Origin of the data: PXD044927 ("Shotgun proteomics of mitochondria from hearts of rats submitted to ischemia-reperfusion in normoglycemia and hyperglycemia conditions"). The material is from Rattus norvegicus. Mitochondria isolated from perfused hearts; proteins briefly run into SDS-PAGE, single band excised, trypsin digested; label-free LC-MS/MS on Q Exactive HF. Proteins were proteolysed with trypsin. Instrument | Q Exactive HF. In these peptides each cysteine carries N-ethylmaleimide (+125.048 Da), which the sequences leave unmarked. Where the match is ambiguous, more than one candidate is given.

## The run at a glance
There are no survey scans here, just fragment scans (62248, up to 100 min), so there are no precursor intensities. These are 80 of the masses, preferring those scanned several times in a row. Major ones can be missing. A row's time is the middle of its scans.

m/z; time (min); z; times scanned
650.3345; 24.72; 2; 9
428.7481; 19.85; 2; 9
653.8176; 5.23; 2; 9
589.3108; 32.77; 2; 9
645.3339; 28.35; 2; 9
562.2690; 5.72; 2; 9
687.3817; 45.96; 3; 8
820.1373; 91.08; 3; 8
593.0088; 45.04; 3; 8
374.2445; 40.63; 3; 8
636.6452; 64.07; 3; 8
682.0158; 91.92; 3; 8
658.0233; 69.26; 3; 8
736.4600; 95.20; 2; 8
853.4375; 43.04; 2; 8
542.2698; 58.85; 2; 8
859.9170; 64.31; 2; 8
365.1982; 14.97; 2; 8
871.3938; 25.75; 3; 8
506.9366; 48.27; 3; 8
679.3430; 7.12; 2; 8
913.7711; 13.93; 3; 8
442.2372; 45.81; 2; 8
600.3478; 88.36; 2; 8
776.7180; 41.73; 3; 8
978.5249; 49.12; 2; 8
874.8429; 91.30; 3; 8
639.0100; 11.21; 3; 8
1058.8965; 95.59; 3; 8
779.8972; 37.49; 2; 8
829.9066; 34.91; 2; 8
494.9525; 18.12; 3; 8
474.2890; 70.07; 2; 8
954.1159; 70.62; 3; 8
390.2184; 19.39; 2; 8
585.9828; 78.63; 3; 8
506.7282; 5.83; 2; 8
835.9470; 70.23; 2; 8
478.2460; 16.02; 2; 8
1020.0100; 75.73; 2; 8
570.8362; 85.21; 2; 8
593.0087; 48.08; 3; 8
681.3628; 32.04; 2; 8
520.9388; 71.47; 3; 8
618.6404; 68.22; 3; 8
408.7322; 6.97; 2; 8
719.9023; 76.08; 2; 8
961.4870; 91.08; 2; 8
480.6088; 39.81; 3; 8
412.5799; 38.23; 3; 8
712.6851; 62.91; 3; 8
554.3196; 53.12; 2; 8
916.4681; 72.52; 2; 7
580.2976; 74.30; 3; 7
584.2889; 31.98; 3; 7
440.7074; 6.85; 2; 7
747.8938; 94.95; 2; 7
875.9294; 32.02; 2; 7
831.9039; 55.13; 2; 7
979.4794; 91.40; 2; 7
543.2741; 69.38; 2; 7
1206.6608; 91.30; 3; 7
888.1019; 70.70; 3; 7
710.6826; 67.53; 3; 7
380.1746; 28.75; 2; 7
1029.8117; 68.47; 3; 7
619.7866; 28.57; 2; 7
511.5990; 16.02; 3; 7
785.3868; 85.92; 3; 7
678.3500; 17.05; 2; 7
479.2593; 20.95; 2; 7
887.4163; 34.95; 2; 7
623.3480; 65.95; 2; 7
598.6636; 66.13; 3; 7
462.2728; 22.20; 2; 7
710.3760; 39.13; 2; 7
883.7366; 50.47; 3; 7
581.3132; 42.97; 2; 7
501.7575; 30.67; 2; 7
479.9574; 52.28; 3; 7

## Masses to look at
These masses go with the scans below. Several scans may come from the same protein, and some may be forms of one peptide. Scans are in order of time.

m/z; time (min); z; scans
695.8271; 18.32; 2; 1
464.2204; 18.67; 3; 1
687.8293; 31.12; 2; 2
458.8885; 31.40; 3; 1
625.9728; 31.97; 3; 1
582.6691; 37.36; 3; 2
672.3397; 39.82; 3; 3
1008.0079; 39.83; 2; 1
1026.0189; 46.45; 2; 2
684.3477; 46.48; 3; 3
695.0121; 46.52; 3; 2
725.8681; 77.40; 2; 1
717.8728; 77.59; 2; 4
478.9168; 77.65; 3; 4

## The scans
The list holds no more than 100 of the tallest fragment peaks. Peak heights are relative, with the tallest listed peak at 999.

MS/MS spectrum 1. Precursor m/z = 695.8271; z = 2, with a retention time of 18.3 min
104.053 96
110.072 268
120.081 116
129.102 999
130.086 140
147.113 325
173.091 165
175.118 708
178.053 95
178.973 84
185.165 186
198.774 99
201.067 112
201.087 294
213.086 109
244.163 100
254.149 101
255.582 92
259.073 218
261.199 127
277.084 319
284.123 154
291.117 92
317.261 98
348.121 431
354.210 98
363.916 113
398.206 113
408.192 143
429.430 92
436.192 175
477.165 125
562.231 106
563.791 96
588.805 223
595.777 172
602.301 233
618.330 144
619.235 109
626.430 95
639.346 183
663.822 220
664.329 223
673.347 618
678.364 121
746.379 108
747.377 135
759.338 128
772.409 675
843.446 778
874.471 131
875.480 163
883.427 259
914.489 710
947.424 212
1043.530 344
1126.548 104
Fragment assignments: 843.446 is y7, 914.489 is y8, 175.118 is y1, 772.409 is y6, 673.347 is y5, 348.121 is b3, 1043.530 is y9, 277.084 is int. EM(+15.99), 201.087 is b2, 602.301 is y4, 664.329 is prec-CH4SO++ isotope, 663.822 is prec-CH4SO++, 259.073 is int. EM(+15.99)-H2O, 595.777 is y10++, 173.091 is a2, 284.123 is b3-CH4SO, 477.165 is b4, 619.235 is b6, 104.053 is Imm-M
Proposed sequence: AEM(+15.99)EAAVAACKR (almost certain)
Source protein: Methylmalonate-semialdehyde/malonate-semialdehyde dehydrogenase [acylating], mitochondrial (Aldh6a1, Q02253)

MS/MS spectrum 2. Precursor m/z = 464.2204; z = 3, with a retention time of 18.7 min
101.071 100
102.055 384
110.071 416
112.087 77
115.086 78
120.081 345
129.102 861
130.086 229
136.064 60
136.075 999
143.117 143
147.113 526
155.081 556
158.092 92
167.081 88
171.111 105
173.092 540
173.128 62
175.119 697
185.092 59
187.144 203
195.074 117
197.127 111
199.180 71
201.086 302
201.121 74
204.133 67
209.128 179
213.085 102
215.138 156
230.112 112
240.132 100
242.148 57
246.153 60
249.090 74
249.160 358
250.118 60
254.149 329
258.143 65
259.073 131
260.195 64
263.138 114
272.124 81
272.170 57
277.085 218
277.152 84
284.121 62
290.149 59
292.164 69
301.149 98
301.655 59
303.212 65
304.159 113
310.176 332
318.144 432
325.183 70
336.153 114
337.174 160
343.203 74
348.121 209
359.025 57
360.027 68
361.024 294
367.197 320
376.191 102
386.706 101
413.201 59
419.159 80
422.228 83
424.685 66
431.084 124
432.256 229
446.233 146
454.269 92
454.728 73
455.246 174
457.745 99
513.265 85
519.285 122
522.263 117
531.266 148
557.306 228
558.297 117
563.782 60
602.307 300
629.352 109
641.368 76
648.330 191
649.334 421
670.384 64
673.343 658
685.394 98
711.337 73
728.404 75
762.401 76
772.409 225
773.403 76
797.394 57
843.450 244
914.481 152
The same neutral mass as scan 1, in a different charge state and at about the same time. Recurring here: that scan's b2, b3, y1, y4, y5, y6, y7 and y8.
Fragment assignments: 175.119 is y1, 673.343 is y5, 173.092 is a2, 102.055 is Imm-E, 201.086 is b2, 602.307 is y4, 843.450 is y7, 772.409 is y6, 348.121 is b3, 337.174 is y5++, 914.481 is y8, 531.266 is y3, 522.263 is y9++, 386.706 is y6++, 457.745 is y8++, 158.092 is y1-NH3, 513.265 is y9-H2O++, 422.228 is y7++, 272.124 is int. EAA, 419.159 is int. M(+15.99)EAA, 112.087 is Imm-R-NH3, 303.212 is y2, 284.121 is b3-CH4SO, 301.655 is y4++, 242.148 is int. AAV
Proposed sequence: AEM(+15.99)EAAVAACKR (almost certain)
Source protein: Methylmalonate-semialdehyde/malonate-semialdehyde dehydrogenase [acylating], mitochondrial (Aldh6a1, Q02253)

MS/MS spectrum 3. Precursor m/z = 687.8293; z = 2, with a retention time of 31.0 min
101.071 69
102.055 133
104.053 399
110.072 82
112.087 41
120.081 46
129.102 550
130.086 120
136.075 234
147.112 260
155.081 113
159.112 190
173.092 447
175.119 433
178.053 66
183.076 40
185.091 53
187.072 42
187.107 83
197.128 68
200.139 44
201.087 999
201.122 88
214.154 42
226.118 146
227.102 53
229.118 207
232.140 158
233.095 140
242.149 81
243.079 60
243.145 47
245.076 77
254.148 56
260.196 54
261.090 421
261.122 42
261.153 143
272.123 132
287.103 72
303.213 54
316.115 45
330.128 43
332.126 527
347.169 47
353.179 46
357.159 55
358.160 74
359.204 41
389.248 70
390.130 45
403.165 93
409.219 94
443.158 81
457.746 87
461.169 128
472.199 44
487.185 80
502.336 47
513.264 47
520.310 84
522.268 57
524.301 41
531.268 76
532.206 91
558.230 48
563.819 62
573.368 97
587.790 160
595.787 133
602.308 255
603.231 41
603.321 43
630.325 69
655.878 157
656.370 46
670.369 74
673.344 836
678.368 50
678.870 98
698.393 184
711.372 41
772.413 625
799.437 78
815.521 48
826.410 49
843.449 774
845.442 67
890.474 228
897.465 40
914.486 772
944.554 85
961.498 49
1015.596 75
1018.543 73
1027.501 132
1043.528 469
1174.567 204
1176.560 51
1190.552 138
Compared with scan 2, this peptide measures about 16.00 Da lighter. The peaks in common include scan 2's y3, y4, y5, y6, y7, y8, y8++ and y9++. Moved by the same mass: that scan's b3 to 332.126.
Fragment assignments: 201.087 is b2, 673.344 is y5, 843.449 is y7, 914.486 is y8, 772.413 is y6, 332.126 is b3, 1043.528 is y9, 173.092 is a2, 175.119 is y1, 261.090 is int. EM, 104.053 is Imm-M, 602.308 is y4, 1174.567 is y10, 587.790 is y10++, 233.095 is int. EM-CO, 102.055 is Imm-E, 272.123 is int. EAA, 461.169 is b4, 403.165 is int. MEAA, 532.206 is b5, 457.746 is y8++, 242.149 is int. AAV, 443.158 is b4-H2O, 531.268 is y3, 243.079 is int. EM-H2O, 522.268 is y9++, 357.159 is int. CK, 303.213 is y2, 513.264 is y9-H2O++, 390.130 is int. EME, 112.087 is Imm-R-NH3, 183.076 is b2-H2O, 897.465 is y8-NH3
Proposed sequence: AEMEAAVAACKR (almost certain)
Source protein: Methylmalonate-semialdehyde/malonate-semialdehyde dehydrogenase [acylating], mitochondrial (Aldh6a1, Q02253)
Probable co-eluting peptide: LDEAEQLALKGGK, charge 2, m/z 686.38; its peaks: 147.112 is y1, 229.118 is b2, 261.153 is y3, 358.160 is b3, 389.248 is y4, 502.336 is y5, 573.368 is y6

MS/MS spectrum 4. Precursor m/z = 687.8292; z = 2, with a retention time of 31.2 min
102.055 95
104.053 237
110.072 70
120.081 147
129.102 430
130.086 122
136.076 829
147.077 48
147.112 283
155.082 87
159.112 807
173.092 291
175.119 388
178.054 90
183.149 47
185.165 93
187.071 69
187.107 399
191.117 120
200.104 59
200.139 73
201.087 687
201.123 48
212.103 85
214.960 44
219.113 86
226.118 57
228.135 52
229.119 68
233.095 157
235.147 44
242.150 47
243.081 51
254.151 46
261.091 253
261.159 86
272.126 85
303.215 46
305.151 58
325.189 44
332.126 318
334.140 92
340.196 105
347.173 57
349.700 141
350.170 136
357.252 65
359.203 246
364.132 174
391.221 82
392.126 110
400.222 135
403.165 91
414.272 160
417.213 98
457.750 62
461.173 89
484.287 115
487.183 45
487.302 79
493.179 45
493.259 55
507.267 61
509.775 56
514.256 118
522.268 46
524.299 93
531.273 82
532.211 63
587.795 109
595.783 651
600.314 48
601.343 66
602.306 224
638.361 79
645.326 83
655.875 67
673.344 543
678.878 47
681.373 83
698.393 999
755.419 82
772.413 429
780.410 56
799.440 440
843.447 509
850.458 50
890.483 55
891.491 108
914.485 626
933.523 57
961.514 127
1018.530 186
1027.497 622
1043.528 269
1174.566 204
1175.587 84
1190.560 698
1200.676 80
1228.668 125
The same precursor as scan 3 and at about the same time. The peaks in common include that scan's y6, y7, y8, y8++, y9, y9++, y10 and y10++.
Fragment assignments: 201.087 is b2, 914.485 is y8, 673.344 is y5, 843.447 is y7, 772.413 is y6, 175.119 is y1, 332.126 is b3, 173.092 is a2, 1043.528 is y9, 104.053 is Imm-M, 602.306 is y4, 1174.566 is y10, 587.795 is y10++, 102.055 is Imm-E, 403.165 is int. MEAA, 461.173 is b4, 272.126 is int. EAA, 531.273 is y3, 532.211 is b5, 457.750 is y8++, 242.150 is int. AAV, 522.268 is y9++, 303.215 is y2
Proposed sequence: AEMEAAVAACKR (almost certain)
Source protein: Methylmalonate-semialdehyde/malonate-semialdehyde dehydrogenase [acylating], mitochondrial (Aldh6a1, Q02253)

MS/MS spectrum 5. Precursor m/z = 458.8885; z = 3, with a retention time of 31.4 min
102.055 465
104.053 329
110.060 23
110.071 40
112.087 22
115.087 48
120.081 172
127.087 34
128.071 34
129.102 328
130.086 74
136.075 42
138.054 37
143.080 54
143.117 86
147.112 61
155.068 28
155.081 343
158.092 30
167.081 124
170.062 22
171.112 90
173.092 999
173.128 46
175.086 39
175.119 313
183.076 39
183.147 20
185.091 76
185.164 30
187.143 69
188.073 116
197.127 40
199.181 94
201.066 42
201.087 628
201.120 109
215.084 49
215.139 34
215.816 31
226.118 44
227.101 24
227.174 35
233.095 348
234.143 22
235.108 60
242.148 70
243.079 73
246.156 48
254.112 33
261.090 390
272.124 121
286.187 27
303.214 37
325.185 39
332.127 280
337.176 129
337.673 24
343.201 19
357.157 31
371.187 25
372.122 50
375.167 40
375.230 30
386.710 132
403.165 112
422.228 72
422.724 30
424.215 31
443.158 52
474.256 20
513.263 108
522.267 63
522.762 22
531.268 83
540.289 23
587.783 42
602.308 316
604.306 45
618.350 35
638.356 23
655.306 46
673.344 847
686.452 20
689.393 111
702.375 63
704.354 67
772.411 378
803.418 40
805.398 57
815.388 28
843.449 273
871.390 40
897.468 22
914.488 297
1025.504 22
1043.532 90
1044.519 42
Same neutral mass as scan 4, in a different charge state and at about the same time. Recurring here: that scan's y4, y5, y6, y7, y8, y9, y9++ and y10++.
Fragment assignments: 173.092 is a2, 673.344 is y5, 201.087 is b2, 102.055 is Imm-E, 261.090 is int. EM, 772.411 is y6, 233.095 is int. EM-CO, 104.053 is Imm-M, 602.308 is y4, 175.119 is y1, 914.488 is y8, 332.127 is b3, 843.449 is y7, 386.710 is y6++, 337.176 is y5++, 272.124 is int. EAA, 403.165 is int. MEAA, 513.263 is y9-H2O++, 171.112 is int. AV, 1043.532 is y9, 143.117 is int. AV-CO, 531.268 is y3, 243.079 is int. EM-H2O, 422.228 is y7++, 242.148 is int. AAV, 522.267 is y9++, 143.080 is int. AA, 443.158 is b4-H2O, 115.087 is int. AA-CO, 587.783 is y10++, 183.076 is b2-H2O, 303.214 is y2, 254.112 is int. EAA-H2O, 357.157 is int. CK, 158.092 is y1-NH3, 286.187 is y2-NH3, 112.087 is Imm-R-NH3
Proposed sequence: AEMEAAVAACKR (almost certain)
Source protein: Methylmalonate-semialdehyde/malonate-semialdehyde dehydrogenase [acylating], mitochondrial (Aldh6a1, Q02253)

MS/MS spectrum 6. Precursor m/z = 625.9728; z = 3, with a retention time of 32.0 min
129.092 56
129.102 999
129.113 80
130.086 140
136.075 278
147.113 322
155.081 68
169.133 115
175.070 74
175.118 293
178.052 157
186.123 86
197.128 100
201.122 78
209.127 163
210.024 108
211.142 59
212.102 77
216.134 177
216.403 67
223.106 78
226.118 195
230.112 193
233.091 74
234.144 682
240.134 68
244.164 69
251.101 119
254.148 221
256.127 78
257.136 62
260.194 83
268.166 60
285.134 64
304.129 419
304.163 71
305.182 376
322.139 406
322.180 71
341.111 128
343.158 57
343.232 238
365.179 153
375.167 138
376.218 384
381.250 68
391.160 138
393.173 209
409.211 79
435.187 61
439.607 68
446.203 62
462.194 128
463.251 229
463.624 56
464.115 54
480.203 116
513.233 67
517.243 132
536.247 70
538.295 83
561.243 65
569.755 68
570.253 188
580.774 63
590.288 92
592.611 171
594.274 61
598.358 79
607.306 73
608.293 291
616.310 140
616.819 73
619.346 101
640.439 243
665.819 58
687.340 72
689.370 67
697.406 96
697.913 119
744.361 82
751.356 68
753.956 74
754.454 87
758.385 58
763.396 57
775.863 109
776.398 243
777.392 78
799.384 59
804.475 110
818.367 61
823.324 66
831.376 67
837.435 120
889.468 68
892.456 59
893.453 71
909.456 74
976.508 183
Fragment assignments: 129.102 is y1-H2O, 147.113 is y1, 592.611 is y16+++, 130.086 is y1-NH3, 616.310 is y5, 375.167 is y2, 517.243 is y4, 169.133 is a2, 775.863 is y14++, 197.128 is b2, 687.340 is y6, 831.376 is y15-NH3++, 446.203 is y3, 758.385 is y7
Proposed sequence: VPQSTKAEM(+15.99)EAAVAACK at M+1 (highly likely)
Source protein: Methylmalonate-semialdehyde/malonate-semialdehyde dehydrogenase [acylating], mitochondrial (Aldh6a1, Q02253)

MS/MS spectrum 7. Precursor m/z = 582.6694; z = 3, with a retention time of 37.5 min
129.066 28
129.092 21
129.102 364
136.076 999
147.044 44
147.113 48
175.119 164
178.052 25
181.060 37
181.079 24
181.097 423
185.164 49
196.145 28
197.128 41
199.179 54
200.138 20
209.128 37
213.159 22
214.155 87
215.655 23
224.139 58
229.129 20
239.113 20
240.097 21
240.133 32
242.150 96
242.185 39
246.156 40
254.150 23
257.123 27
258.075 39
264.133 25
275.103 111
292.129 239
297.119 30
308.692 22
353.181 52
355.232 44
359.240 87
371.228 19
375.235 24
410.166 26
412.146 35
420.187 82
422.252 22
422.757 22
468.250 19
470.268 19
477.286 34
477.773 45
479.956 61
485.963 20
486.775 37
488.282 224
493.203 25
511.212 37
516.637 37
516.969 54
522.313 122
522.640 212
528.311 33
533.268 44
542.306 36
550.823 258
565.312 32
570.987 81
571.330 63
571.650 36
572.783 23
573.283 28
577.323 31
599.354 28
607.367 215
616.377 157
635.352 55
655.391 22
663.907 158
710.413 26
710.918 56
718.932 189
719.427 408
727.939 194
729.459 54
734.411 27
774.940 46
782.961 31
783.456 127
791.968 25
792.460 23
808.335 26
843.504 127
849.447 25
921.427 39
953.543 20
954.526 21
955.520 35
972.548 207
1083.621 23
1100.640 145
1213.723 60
Fragment assignments: 136.076 is Imm-Y, 719.427 is y12-NH3++, 550.823 is y9++, 292.129 is b2, 488.282 is y4, 607.367 is y10++, 972.548 is y8, 727.939 is y12++, 718.932 is y12-H2O++, 175.119 is y1, 663.907 is y11++, 616.377 is y5, 1100.640 is y9, 843.504 is y7, 783.456 is y13-NH3++, 275.103 is b2-NH3, 242.150 is int. QL, 214.155 is int. QL-CO, 359.240 is y3, 420.187 is b3, 1213.723 is y10, 729.459 is y6, 477.773 is y8-H2O++, 533.268 is b4, 355.232 is int. QLI, 246.156 is y2, 242.185 is int. IK, 486.775 is y8++, 542.306 is y9-NH3++, 955.520 is y8-NH3, 528.311 is y13+++, 782.961 is y13-H2O++, 599.354 is y5-NH3, 257.123 is int. QQ, 791.968 is y13++, 264.133 is a2, 1083.621 is y9-NH3, 422.757 is y7++ isotope, 422.252 is y7++, 308.692 is y5++, 655.391 is y11-NH3++, 229.129 is y2-NH3, 470.268 is y4-H2O, 371.228 is int. IKE
Proposed sequence: YQQLIKENLKEIAR (almost certain)
Source protein: Methylmalonate-semialdehyde/malonate-semialdehyde dehydrogenase [acylating], mitochondrial (Aldh6a1, Q02253)

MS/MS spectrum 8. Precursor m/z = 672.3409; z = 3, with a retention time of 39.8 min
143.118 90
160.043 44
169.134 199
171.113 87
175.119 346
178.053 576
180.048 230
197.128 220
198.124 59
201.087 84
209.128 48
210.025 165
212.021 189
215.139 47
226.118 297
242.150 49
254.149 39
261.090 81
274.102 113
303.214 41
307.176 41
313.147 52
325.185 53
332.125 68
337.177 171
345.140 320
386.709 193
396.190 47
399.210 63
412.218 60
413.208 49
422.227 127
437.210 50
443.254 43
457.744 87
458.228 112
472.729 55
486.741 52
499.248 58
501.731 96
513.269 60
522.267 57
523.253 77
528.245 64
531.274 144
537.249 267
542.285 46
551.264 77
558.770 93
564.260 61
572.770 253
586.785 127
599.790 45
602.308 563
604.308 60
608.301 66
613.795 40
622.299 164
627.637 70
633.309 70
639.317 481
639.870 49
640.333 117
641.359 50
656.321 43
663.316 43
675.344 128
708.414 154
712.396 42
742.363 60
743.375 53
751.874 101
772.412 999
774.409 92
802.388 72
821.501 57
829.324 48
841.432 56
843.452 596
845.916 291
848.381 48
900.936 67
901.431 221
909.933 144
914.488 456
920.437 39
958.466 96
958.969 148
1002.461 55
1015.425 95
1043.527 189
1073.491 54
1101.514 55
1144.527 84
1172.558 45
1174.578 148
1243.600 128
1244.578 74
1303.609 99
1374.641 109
Relative to scan 3, the neutral mass is about 640.36 Da heavier. Recurring here: that scan's y4, y6, y7, y8, y8++, y9, y9++ and y10. Shifted by that mass: scan 3's b2 to 841.432 (b8 here), b4 to 1101.514 (b10 here), b5 to 1172.558 (b11 here).
Fragment assignments: 772.412 is y6, 843.452 is y7, 602.308 is y4, 639.317 is y17+++, 914.488 is y8, 175.119 is y1, 226.118 is int. PQ, 845.916 is y15++, 901.431 is y16-NH3++, 197.128 is b2, 169.134 is a2, 386.709 is y6++, 1043.527 is y9, 337.177 is y5++, 622.299 is b12++, 958.969 is y17++ isotope, 1174.578 is y10, 531.274 is y3, 909.933 is y16++, 1243.600 is b12, 586.785 is b11++, 422.227 is y7++, 1374.641 is y12, 751.874 is y13++, 1303.609 is y11, 958.466 is y17++, 143.118 is int. AV-CO, 457.744 is y8++, 171.113 is int. AV, 201.087 is int. AE, 261.090 is int. EM, 551.264 is b10++, 802.388 is y14++, 332.125 is int. AEM, 900.936 is y16-H2O++, 412.218 is b4, 513.269 is b5, 198.124 is int. PQ-CO, 522.267 is y9++, 841.432 is b8, 1101.514 is b10, 325.185 is b3, 743.375 is y13-NH3++, 486.741 is b9++, 313.147 is int. PQS, 641.359 is b6, 242.150 is int. AAV, 848.381 is b16-NH3++, 1172.558 is b11, 656.321 is y5-NH3, 663.316 is b13-NH3++, 712.396 is b7, 307.176 is b3-H2O, 303.214 is y2, 613.795 is b12-NH3++
Proposed sequence: VPQSTKAEMEAAVAACKR (almost certain)
Source protein: Methylmalonate-semialdehyde/malonate-semialdehyde dehydrogenase [acylating], mitochondrial (Aldh6a1, Q02253)

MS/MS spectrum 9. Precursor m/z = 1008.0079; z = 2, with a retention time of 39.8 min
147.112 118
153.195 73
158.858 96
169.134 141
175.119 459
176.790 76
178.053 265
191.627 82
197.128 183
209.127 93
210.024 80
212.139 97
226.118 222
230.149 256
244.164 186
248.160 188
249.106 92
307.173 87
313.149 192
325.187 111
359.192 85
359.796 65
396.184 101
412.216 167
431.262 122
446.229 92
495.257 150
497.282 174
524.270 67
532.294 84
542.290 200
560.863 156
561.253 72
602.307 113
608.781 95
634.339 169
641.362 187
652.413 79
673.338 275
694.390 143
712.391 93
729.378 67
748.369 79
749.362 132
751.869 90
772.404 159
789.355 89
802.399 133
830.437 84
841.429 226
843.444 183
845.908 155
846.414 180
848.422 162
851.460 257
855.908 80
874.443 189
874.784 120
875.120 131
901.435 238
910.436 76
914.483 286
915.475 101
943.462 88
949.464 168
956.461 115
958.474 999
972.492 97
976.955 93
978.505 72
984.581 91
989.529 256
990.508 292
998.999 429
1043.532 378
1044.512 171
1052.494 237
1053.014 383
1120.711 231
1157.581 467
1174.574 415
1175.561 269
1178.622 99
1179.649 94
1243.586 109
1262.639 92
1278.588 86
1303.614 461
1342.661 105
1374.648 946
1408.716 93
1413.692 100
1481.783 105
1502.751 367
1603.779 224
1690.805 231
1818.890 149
The same neutral mass as scan 8, in a different charge state and at about the same time. The peaks in common include scan 8's y9, y10, y11, y12, y13++, y14++, y15++ and y17++.
Fragment assignments: 958.474 is y17++, 1374.648 is y12, 1303.614 is y11, 175.119 is y1, 998.999 is prec-H2O++, 1174.574 is y10, 1043.532 is y9, 1502.751 is y13, 914.483 is y8, 673.338 is y5, 230.149 is int. TK, 901.435 is y16-NH3++, 1690.805 is y15, 841.429 is b8, 1603.779 is y14, 226.118 is int. PQ, 542.290 is int. PQSTK, 313.149 is int. PQS, 641.362 is b6, 197.128 is b2, 843.444 is y7, 846.414 is y15++ isotope, 949.464 is y17-H2O++, 412.216 is b4, 772.404 is y6, 845.908 is y15++, 495.257 is b5-H2O, 1818.890 is y16, 694.390 is b7-H2O, 169.134 is a2, 802.399 is y14++, 602.307 is y4, 325.187 is b3, 1243.586 is b12, 1342.661 is b13, 1413.692 is b14, 212.139 is int. TK-H2O, 972.492 is b9, 712.391 is b7, 751.869 is y13++, 307.173 is b3-H2O
Proposed sequence: VPQSTKAEMEAAVAACKR (almost certain)
Source protein: Methylmalonate-semialdehyde/malonate-semialdehyde dehydrogenase [acylating], mitochondrial (Aldh6a1, Q02253)

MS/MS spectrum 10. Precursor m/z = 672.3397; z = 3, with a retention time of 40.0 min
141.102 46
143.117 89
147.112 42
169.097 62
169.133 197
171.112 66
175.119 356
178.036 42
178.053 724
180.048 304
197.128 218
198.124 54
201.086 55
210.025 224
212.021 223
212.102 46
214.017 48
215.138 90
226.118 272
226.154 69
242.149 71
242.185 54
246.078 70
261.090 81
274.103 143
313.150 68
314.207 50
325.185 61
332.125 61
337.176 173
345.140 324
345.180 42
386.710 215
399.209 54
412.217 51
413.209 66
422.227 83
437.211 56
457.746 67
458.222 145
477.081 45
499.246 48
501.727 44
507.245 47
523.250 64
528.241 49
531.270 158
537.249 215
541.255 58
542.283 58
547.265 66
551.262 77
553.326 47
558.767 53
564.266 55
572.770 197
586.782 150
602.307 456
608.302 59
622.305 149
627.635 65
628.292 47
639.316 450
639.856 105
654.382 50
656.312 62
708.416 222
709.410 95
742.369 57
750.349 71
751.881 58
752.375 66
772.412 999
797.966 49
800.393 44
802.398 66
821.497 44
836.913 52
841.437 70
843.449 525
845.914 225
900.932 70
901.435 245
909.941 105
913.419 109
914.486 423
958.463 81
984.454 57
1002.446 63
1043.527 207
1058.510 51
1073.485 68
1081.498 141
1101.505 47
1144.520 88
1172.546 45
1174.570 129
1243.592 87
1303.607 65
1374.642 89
The same precursor as scan 8 and at about the same time. The peaks in common include that scan's y11, y12, y13++, y14++, y15++, y16++, y17++ and y17+++.
Fragment assignments: 772.412 is y6, 843.449 is y7, 602.307 is y4, 639.316 is y17+++, 914.486 is y8, 175.119 is y1, 226.118 is int. PQ, 901.435 is y16-NH3++, 845.914 is y15++, 197.128 is b2, 386.710 is y6++, 1043.527 is y9, 169.133 is a2, 337.176 is y5++, 531.270 is y3, 586.782 is b11++, 622.305 is b12++, 1174.570 is y10, 909.941 is y16++, 1374.642 is y12, 143.117 is int. AV-CO, 1243.592 is b12, 422.227 is y7++, 261.090 is int. EM, 958.463 is y17++, 551.262 is b10++, 242.149 is int. AAV, 841.437 is b8, 900.932 is y16-H2O++, 313.150 is int. PQS, 457.746 is y8++, 802.398 is y14++, 171.112 is int. AV, 1303.607 is y11, 656.312 is y5-NH3, 332.125 is int. AEM, 325.185 is b3, 751.881 is y13++, 201.086 is int. AE, 198.124 is int. PQ-CO, 836.913 is y15-H2O++, 412.217 is b4, 1172.546 is b11
Proposed sequence: VPQSTKAEMEAAVAACKR (almost certain)
Source protein: Methylmalonate-semialdehyde/malonate-semialdehyde dehydrogenase [acylating], mitochondrial (Aldh6a1, Q02253)

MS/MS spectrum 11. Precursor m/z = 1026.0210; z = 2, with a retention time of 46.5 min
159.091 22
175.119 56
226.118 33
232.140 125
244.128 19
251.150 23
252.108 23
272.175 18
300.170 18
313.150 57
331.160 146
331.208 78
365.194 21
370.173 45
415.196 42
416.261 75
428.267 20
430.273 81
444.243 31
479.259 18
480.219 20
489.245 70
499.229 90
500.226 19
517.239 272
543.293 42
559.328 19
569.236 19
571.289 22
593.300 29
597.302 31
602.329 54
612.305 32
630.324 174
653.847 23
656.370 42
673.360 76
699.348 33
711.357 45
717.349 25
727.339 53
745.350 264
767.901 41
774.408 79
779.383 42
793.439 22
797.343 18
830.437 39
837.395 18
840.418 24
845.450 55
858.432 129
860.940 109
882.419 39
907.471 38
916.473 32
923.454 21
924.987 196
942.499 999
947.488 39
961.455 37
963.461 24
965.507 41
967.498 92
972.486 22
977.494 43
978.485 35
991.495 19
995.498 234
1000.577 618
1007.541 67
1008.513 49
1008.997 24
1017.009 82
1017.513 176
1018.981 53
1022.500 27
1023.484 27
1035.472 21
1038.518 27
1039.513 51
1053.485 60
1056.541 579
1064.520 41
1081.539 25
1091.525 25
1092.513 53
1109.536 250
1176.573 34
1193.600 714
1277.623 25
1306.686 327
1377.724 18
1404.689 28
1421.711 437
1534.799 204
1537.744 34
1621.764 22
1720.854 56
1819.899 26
Fragment assignments: 942.499 is y9, 1193.600 is y11, 1056.541 is y10, 1421.711 is y13, 1306.686 is y12, 517.239 is b4, 745.350 is b6, 1109.536 is b9, 995.498 is b8, 1534.799 is y14, 924.987 is y16++, 1017.513 is prec-NH3++, 630.324 is b5, 331.160 is b3, 858.432 is b7, 232.140 is y2, 860.940 is y15++, 967.498 is a8, 499.229 is b4-H2O, 1017.009 is prec-H2O++, 430.273 is y4, 774.408 is y7, 331.208 is y3, 673.360 is y6, 489.245 is a4, 313.150 is b3-H2O, 175.119 is y1, 845.450 is y8, 602.329 is a5, 1092.513 is b9-NH3, 727.339 is b6-H2O, 1039.513 is y10-NH3, 711.357 is y13++, 415.196 is int. WID, 543.293 is int. DKWI, 767.901 is y14++, 830.437 is a7, 1176.573 is y11-NH3, 916.473 is y16-NH3++, 597.302 is y11++, 1404.689 is y13-NH3, 1819.899 is b16, 1091.525 is b9-H2O, 1081.539 is a9, 1277.623 is b11, 840.418 is b7-H2O, 251.150 is int. IH, 252.108 is int. HN, 653.847 is y12++, 159.091 is Imm-W, 1621.764 is b14, 365.194 is int. IHN, 428.267 is int. KWI, 480.219 is int. DIHN, 244.128 is int. DK, 300.170 is int. WI, 272.175 is int. WI-CO, 479.259 is int. IDIH
Proposed sequence: SDKWIDIHNPATNEVVGR (almost certain)
Source protein: Methylmalonate-semialdehyde/malonate-semialdehyde dehydrogenase [acylating], mitochondrial (Aldh6a1, Q02253)

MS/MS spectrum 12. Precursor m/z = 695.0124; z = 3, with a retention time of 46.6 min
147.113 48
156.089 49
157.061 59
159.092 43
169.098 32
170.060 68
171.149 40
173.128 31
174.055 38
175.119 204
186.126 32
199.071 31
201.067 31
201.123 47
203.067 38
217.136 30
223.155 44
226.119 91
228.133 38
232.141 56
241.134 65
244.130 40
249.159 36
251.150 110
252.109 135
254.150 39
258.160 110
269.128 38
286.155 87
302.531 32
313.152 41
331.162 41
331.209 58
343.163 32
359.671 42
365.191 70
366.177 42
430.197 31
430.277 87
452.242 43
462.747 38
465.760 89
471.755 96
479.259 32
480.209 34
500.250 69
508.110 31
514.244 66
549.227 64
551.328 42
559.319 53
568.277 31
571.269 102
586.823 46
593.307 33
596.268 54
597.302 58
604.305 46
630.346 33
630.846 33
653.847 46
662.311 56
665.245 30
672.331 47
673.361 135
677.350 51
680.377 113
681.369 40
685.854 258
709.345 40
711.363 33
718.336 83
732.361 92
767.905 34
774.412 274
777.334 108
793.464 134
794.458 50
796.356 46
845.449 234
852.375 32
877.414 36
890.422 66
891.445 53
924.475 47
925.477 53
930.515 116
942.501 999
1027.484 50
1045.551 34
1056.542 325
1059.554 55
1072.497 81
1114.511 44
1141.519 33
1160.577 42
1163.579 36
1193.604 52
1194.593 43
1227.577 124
Compared with scan 11, the neutral mass is about 31.99 Da heavier. Recurring here: scan 11's y8, y9, y10, y11, y11++, y12++, y13++ and y14++. Shifted by that mass: scan 11's b4 to 549.227, b5 to 662.311, b6 to 777.334, b7 to 890.422, b8 to 1027.484.
Fragment assignments: 942.501 is y9, 1056.542 is y10, 774.412 is y7, 845.449 is y8, 175.119 is y1, 673.361 is y6, 252.109 is int. HN, 251.150 is int. IH, 777.334 is b6, 571.269 is b9++, 471.755 is y9++, 430.277 is y4, 365.191 is int. IHN, 514.244 is b8++, 890.422 is b7, 549.227 is b4, 597.302 is y11++, 331.209 is y3, 232.141 is y2, 662.311 is b5, 925.477 is y9-NH3, 559.319 is y5, 1193.604 is y11, 1027.484 is b8, 653.847 is y12++, 223.155 is int. IH-CO, 159.092 is Imm-W, 366.177 is int. DIH, 331.162 is b3, 313.152 is b3-H2O, 244.130 is int. DK, 462.747 is y9-H2O++, 203.067 is b2, 767.905 is y14++, 1141.519 is b9, 711.363 is y13++, 479.259 is int. IDIH, 343.163 is int. NEV, 169.098 is int. PA
Proposed sequence: SDKW(+31.99)IDIHNPATNEVVGR (highly likely)
Source protein: Methylmalonate-semialdehyde/malonate-semialdehyde dehydrogenase [acylating], mitochondrial (Aldh6a1, Q02253)

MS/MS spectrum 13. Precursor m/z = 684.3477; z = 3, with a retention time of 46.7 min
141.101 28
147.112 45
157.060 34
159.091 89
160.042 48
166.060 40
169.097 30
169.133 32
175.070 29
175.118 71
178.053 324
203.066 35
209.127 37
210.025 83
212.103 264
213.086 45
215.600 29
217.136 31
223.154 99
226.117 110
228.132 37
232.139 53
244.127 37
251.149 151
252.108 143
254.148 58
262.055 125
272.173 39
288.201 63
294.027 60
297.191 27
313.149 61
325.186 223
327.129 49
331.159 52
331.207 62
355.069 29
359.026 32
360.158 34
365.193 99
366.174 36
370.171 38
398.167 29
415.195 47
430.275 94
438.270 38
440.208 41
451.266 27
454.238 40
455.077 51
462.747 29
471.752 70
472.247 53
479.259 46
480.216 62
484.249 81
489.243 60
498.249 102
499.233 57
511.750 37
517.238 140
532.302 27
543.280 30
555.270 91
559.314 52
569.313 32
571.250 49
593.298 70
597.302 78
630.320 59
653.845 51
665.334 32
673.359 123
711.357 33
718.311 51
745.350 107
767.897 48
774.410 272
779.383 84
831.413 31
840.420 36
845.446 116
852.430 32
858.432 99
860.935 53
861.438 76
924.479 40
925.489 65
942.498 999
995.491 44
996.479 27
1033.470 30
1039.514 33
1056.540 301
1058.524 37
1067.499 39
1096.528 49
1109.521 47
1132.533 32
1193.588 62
Same neutral mass as scan 11, in a different charge state and at about the same time. Recurring here: scan 11's y8, y9, y10, y11, y11++, y12++, y13++ and y14++.
Fragment assignments: 942.498 is y9, 1056.540 is y10, 774.410 is y7, 212.103 is int. NP, 251.149 is int. IH, 252.108 is int. HN, 517.238 is b4, 673.359 is y6, 845.446 is y8, 745.350 is b6, 498.249 is b8++, 858.432 is b7, 365.193 is int. IHN, 223.154 is int. IH-CO, 430.275 is y4, 555.270 is b9++, 159.091 is Imm-W, 597.302 is y11++, 175.118 is y1, 471.752 is y9++, 331.207 is y3, 480.216 is int. DIHN, 1193.588 is y11, 313.149 is b3-H2O, 489.243 is b8-H2O++, 630.320 is b5, 499.233 is b4-H2O, 232.139 is y2, 559.314 is y5, 331.159 is b3, 653.845 is y12++, 767.897 is y14++, 415.195 is int. WID, 1109.521 is b9, 479.259 is int. IDIH, 995.491 is b8, 924.479 is y9-H2O, 244.127 is int. DK, 840.420 is b7-H2O, 366.174 is int. DIH, 203.066 is b2, 711.357 is y13++, 1039.514 is y10-NH3, 852.430 is y15-NH3++, 169.097 is int. PA, 175.070 is a2, 462.747 is y9-H2O++, 141.101 is int. PA-CO
Proposed sequence: SDKWIDIHNPATNEVVGR (almost certain)
Source protein: Methylmalonate-semialdehyde/malonate-semialdehyde dehydrogenase [acylating], mitochondrial (Aldh6a1, Q02253)

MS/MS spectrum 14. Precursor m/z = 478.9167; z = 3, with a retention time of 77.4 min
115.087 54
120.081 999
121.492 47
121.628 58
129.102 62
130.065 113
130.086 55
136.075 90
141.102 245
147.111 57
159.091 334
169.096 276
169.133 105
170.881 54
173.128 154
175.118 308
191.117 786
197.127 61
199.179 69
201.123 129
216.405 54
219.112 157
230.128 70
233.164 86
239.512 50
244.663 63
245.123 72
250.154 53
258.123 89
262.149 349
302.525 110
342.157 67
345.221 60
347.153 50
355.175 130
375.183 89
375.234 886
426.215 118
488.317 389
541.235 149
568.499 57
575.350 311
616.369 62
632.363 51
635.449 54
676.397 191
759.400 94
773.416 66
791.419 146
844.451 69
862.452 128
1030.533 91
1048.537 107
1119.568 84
Fragment assignments: 120.081 is Imm-F, 375.234 is y3, 191.117 is a2, 488.317 is y4, 262.149 is y2, 159.091 is Imm-W, 575.350 is y5, 175.118 is y1, 169.096 is int. PA, 141.102 is int. PA-CO, 676.397 is y6, 219.112 is b2, 173.128 is int. SI-CO, 541.235 is int. PAWAD, 791.419 is y7, 355.175 is int. PAW, 201.123 is int. SI, 862.452 is y8, 426.215 is int. PAWA, 1048.537 is y9, 1030.533 is y9-H2O, 258.123 is int. AW, 1119.568 is y10, 245.123 is y2-NH3, 230.128 is int. AW-CO, 844.451 is y8-H2O, 773.416 is y7-H2O, 244.663 is y4++
Proposed sequence: AFPAWADTSILSR (almost certain)
Source protein: Methylmalonate-semialdehyde/malonate-semialdehyde dehydrogenase [acylating], mitochondrial (Aldh6a1, Q02253)

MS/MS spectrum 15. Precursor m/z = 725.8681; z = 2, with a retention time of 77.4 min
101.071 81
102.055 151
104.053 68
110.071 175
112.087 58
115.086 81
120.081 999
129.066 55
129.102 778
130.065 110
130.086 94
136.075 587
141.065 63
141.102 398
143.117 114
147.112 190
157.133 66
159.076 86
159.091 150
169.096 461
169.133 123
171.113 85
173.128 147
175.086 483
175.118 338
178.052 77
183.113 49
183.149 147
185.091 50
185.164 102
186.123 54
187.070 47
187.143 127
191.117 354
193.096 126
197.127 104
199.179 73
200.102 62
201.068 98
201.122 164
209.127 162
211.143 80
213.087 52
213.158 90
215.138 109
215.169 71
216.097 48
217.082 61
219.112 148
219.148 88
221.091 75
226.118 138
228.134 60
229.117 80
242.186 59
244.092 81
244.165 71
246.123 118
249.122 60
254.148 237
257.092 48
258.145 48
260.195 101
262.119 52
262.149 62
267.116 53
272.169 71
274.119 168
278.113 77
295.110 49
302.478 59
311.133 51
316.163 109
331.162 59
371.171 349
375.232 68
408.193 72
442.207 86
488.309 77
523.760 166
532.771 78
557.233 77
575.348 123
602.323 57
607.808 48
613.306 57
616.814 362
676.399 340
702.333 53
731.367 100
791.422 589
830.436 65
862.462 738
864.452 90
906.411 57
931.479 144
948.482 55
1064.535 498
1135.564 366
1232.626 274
Against scan 14, this peptide measures about 15.99 Da heavier. Shared peaks include scan 14's y1, y2, y3, y4, y5, y6, y7 and y8. Shifted by that mass: scan 14's y9 to 1064.535, y10 to 1135.564.
Fragment assignments: 120.081 is Imm-F, 862.462 is y8, 791.422 is y7, 1064.535 is y9, 1135.564 is y10, 616.814 is y11++, 191.117 is a2, 371.171 is int. PAW(+15.99), 676.399 is y6, 175.118 is y1, 1232.626 is y11, 523.760 is y9-H2O++, 159.091 is Imm-W, 219.112 is b2, 575.348 is y5, 316.163 is b3, 442.207 is int. PAW(+15.99)A, 532.771 is y9++, 488.309 is y4, 557.233 is int. PAW(+15.99)AD, 375.232 is y3, 262.149 is y2, 112.087 is Imm-R-NH3, 607.808 is y11-H2O++
Proposed sequence: AFPAW(+15.99)ADTSILSR (highly likely)
Source protein: Methylmalonate-semialdehyde/malonate-semialdehyde dehydrogenase [acylating], mitochondrial (Aldh6a1, Q02253)

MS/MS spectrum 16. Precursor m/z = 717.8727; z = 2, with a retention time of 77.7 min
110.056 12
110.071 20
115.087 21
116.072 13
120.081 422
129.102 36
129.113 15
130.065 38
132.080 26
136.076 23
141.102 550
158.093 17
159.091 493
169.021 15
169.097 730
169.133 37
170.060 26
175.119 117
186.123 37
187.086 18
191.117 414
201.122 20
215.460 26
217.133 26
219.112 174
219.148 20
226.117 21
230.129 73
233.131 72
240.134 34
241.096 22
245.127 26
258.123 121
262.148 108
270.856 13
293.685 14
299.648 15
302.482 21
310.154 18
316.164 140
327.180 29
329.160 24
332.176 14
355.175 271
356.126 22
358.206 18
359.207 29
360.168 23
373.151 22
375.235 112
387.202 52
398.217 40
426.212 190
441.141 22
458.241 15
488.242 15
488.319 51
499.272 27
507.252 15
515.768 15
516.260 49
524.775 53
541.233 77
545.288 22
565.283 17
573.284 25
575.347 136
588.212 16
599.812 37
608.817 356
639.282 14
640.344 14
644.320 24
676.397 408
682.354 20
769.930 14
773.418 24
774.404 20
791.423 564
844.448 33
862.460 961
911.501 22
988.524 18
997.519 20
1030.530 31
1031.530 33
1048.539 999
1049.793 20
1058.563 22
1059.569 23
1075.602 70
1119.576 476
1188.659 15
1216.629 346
The same neutral mass as scan 14, in a different charge state and at about the same time. Shared peaks include scan 14's y3, y4, y5, y6, y7, y8, y9 and y10.
Fragment assignments: 1048.539 is y9, 862.460 is y8, 169.097 is int. PA, 791.423 is y7, 141.102 is int. PA-CO, 159.091 is Imm-W, 1119.576 is y10, 120.081 is Imm-F, 191.117 is a2, 676.397 is y6, 608.817 is y11++, 1216.629 is y11, 355.175 is int. PAW, 426.212 is int. PAWA, 219.112 is b2, 316.164 is b3, 575.347 is y5, 258.123 is int. AW, 175.119 is y1, 375.235 is y3, 262.148 is y2, 230.129 is int. AW-CO, 524.775 is y9++, 387.202 is b4, 488.319 is y4, 516.260 is y9-NH3++, 599.812 is y11-H2O++, 1031.530 is y9-H2O isotope, 844.448 is y8-H2O, 1030.530 is y9-H2O, 359.207 is a4, 245.127 is y2-NH3, 573.284 is b5, 644.320 is b6, 329.160 is int. AWA, 773.418 is y7-H2O, 373.151 is int. WAD, 545.288 is a5, 774.404 is y7-NH3, 201.122 is int. SI, 682.354 is y12++, 358.206 is y3-NH3, 158.093 is y1-NH3, 515.768 is y9-H2O++, 129.113 is Imm-R
Proposed sequence: AFPAWADTSILSR (almost certain)
Source protein: Methylmalonate-semialdehyde/malonate-semialdehyde dehydrogenase [acylating], mitochondrial (Aldh6a1, Q02253)

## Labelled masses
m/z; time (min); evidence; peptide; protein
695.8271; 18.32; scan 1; AEM(+15.99)EAAVAACKR; Aldh6a1
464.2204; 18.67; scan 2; AEM(+15.99)EAAVAACKR; Aldh6a1
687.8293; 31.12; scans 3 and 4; AEMEAAVAACKR; Aldh6a1
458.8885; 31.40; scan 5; AEMEAAVAACKR; Aldh6a1
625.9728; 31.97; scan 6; VPQSTKAEM(+15.99)EAAVAACK at M+1; Aldh6a1
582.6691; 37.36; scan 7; YQQLIKENLKEIAR; Aldh6a1
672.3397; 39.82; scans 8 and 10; VPQSTKAEMEAAVAACKR; Aldh6a1
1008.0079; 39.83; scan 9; VPQSTKAEMEAAVAACKR; Aldh6a1
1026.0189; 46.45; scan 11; SDKWIDIHNPATNEVVGR; Aldh6a1
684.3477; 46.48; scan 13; SDKWIDIHNPATNEVVGR; Aldh6a1
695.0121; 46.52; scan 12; SDKW(+31.99)IDIHNPATNEVVGR; Aldh6a1
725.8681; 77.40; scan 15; AFPAW(+15.99)ADTSILSR; Aldh6a1
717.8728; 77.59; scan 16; AFPAWADTSILSR; Aldh6a1
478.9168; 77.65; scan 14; AFPAWADTSILSR; Aldh6a1

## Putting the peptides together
- Scans 1, 2, 3, 4, 5, 6, 7, 8, 9, 10, 11, 12, 13, 14, 15 and 16: 6 peptides of Methylmalonate-semialdehyde/malonate-semialdehyde dehydrogenase [acylating], mitochondrial (Aldh6a1, Q02253). These scans cover residues 53-101 and 108-121 of its 535 residues.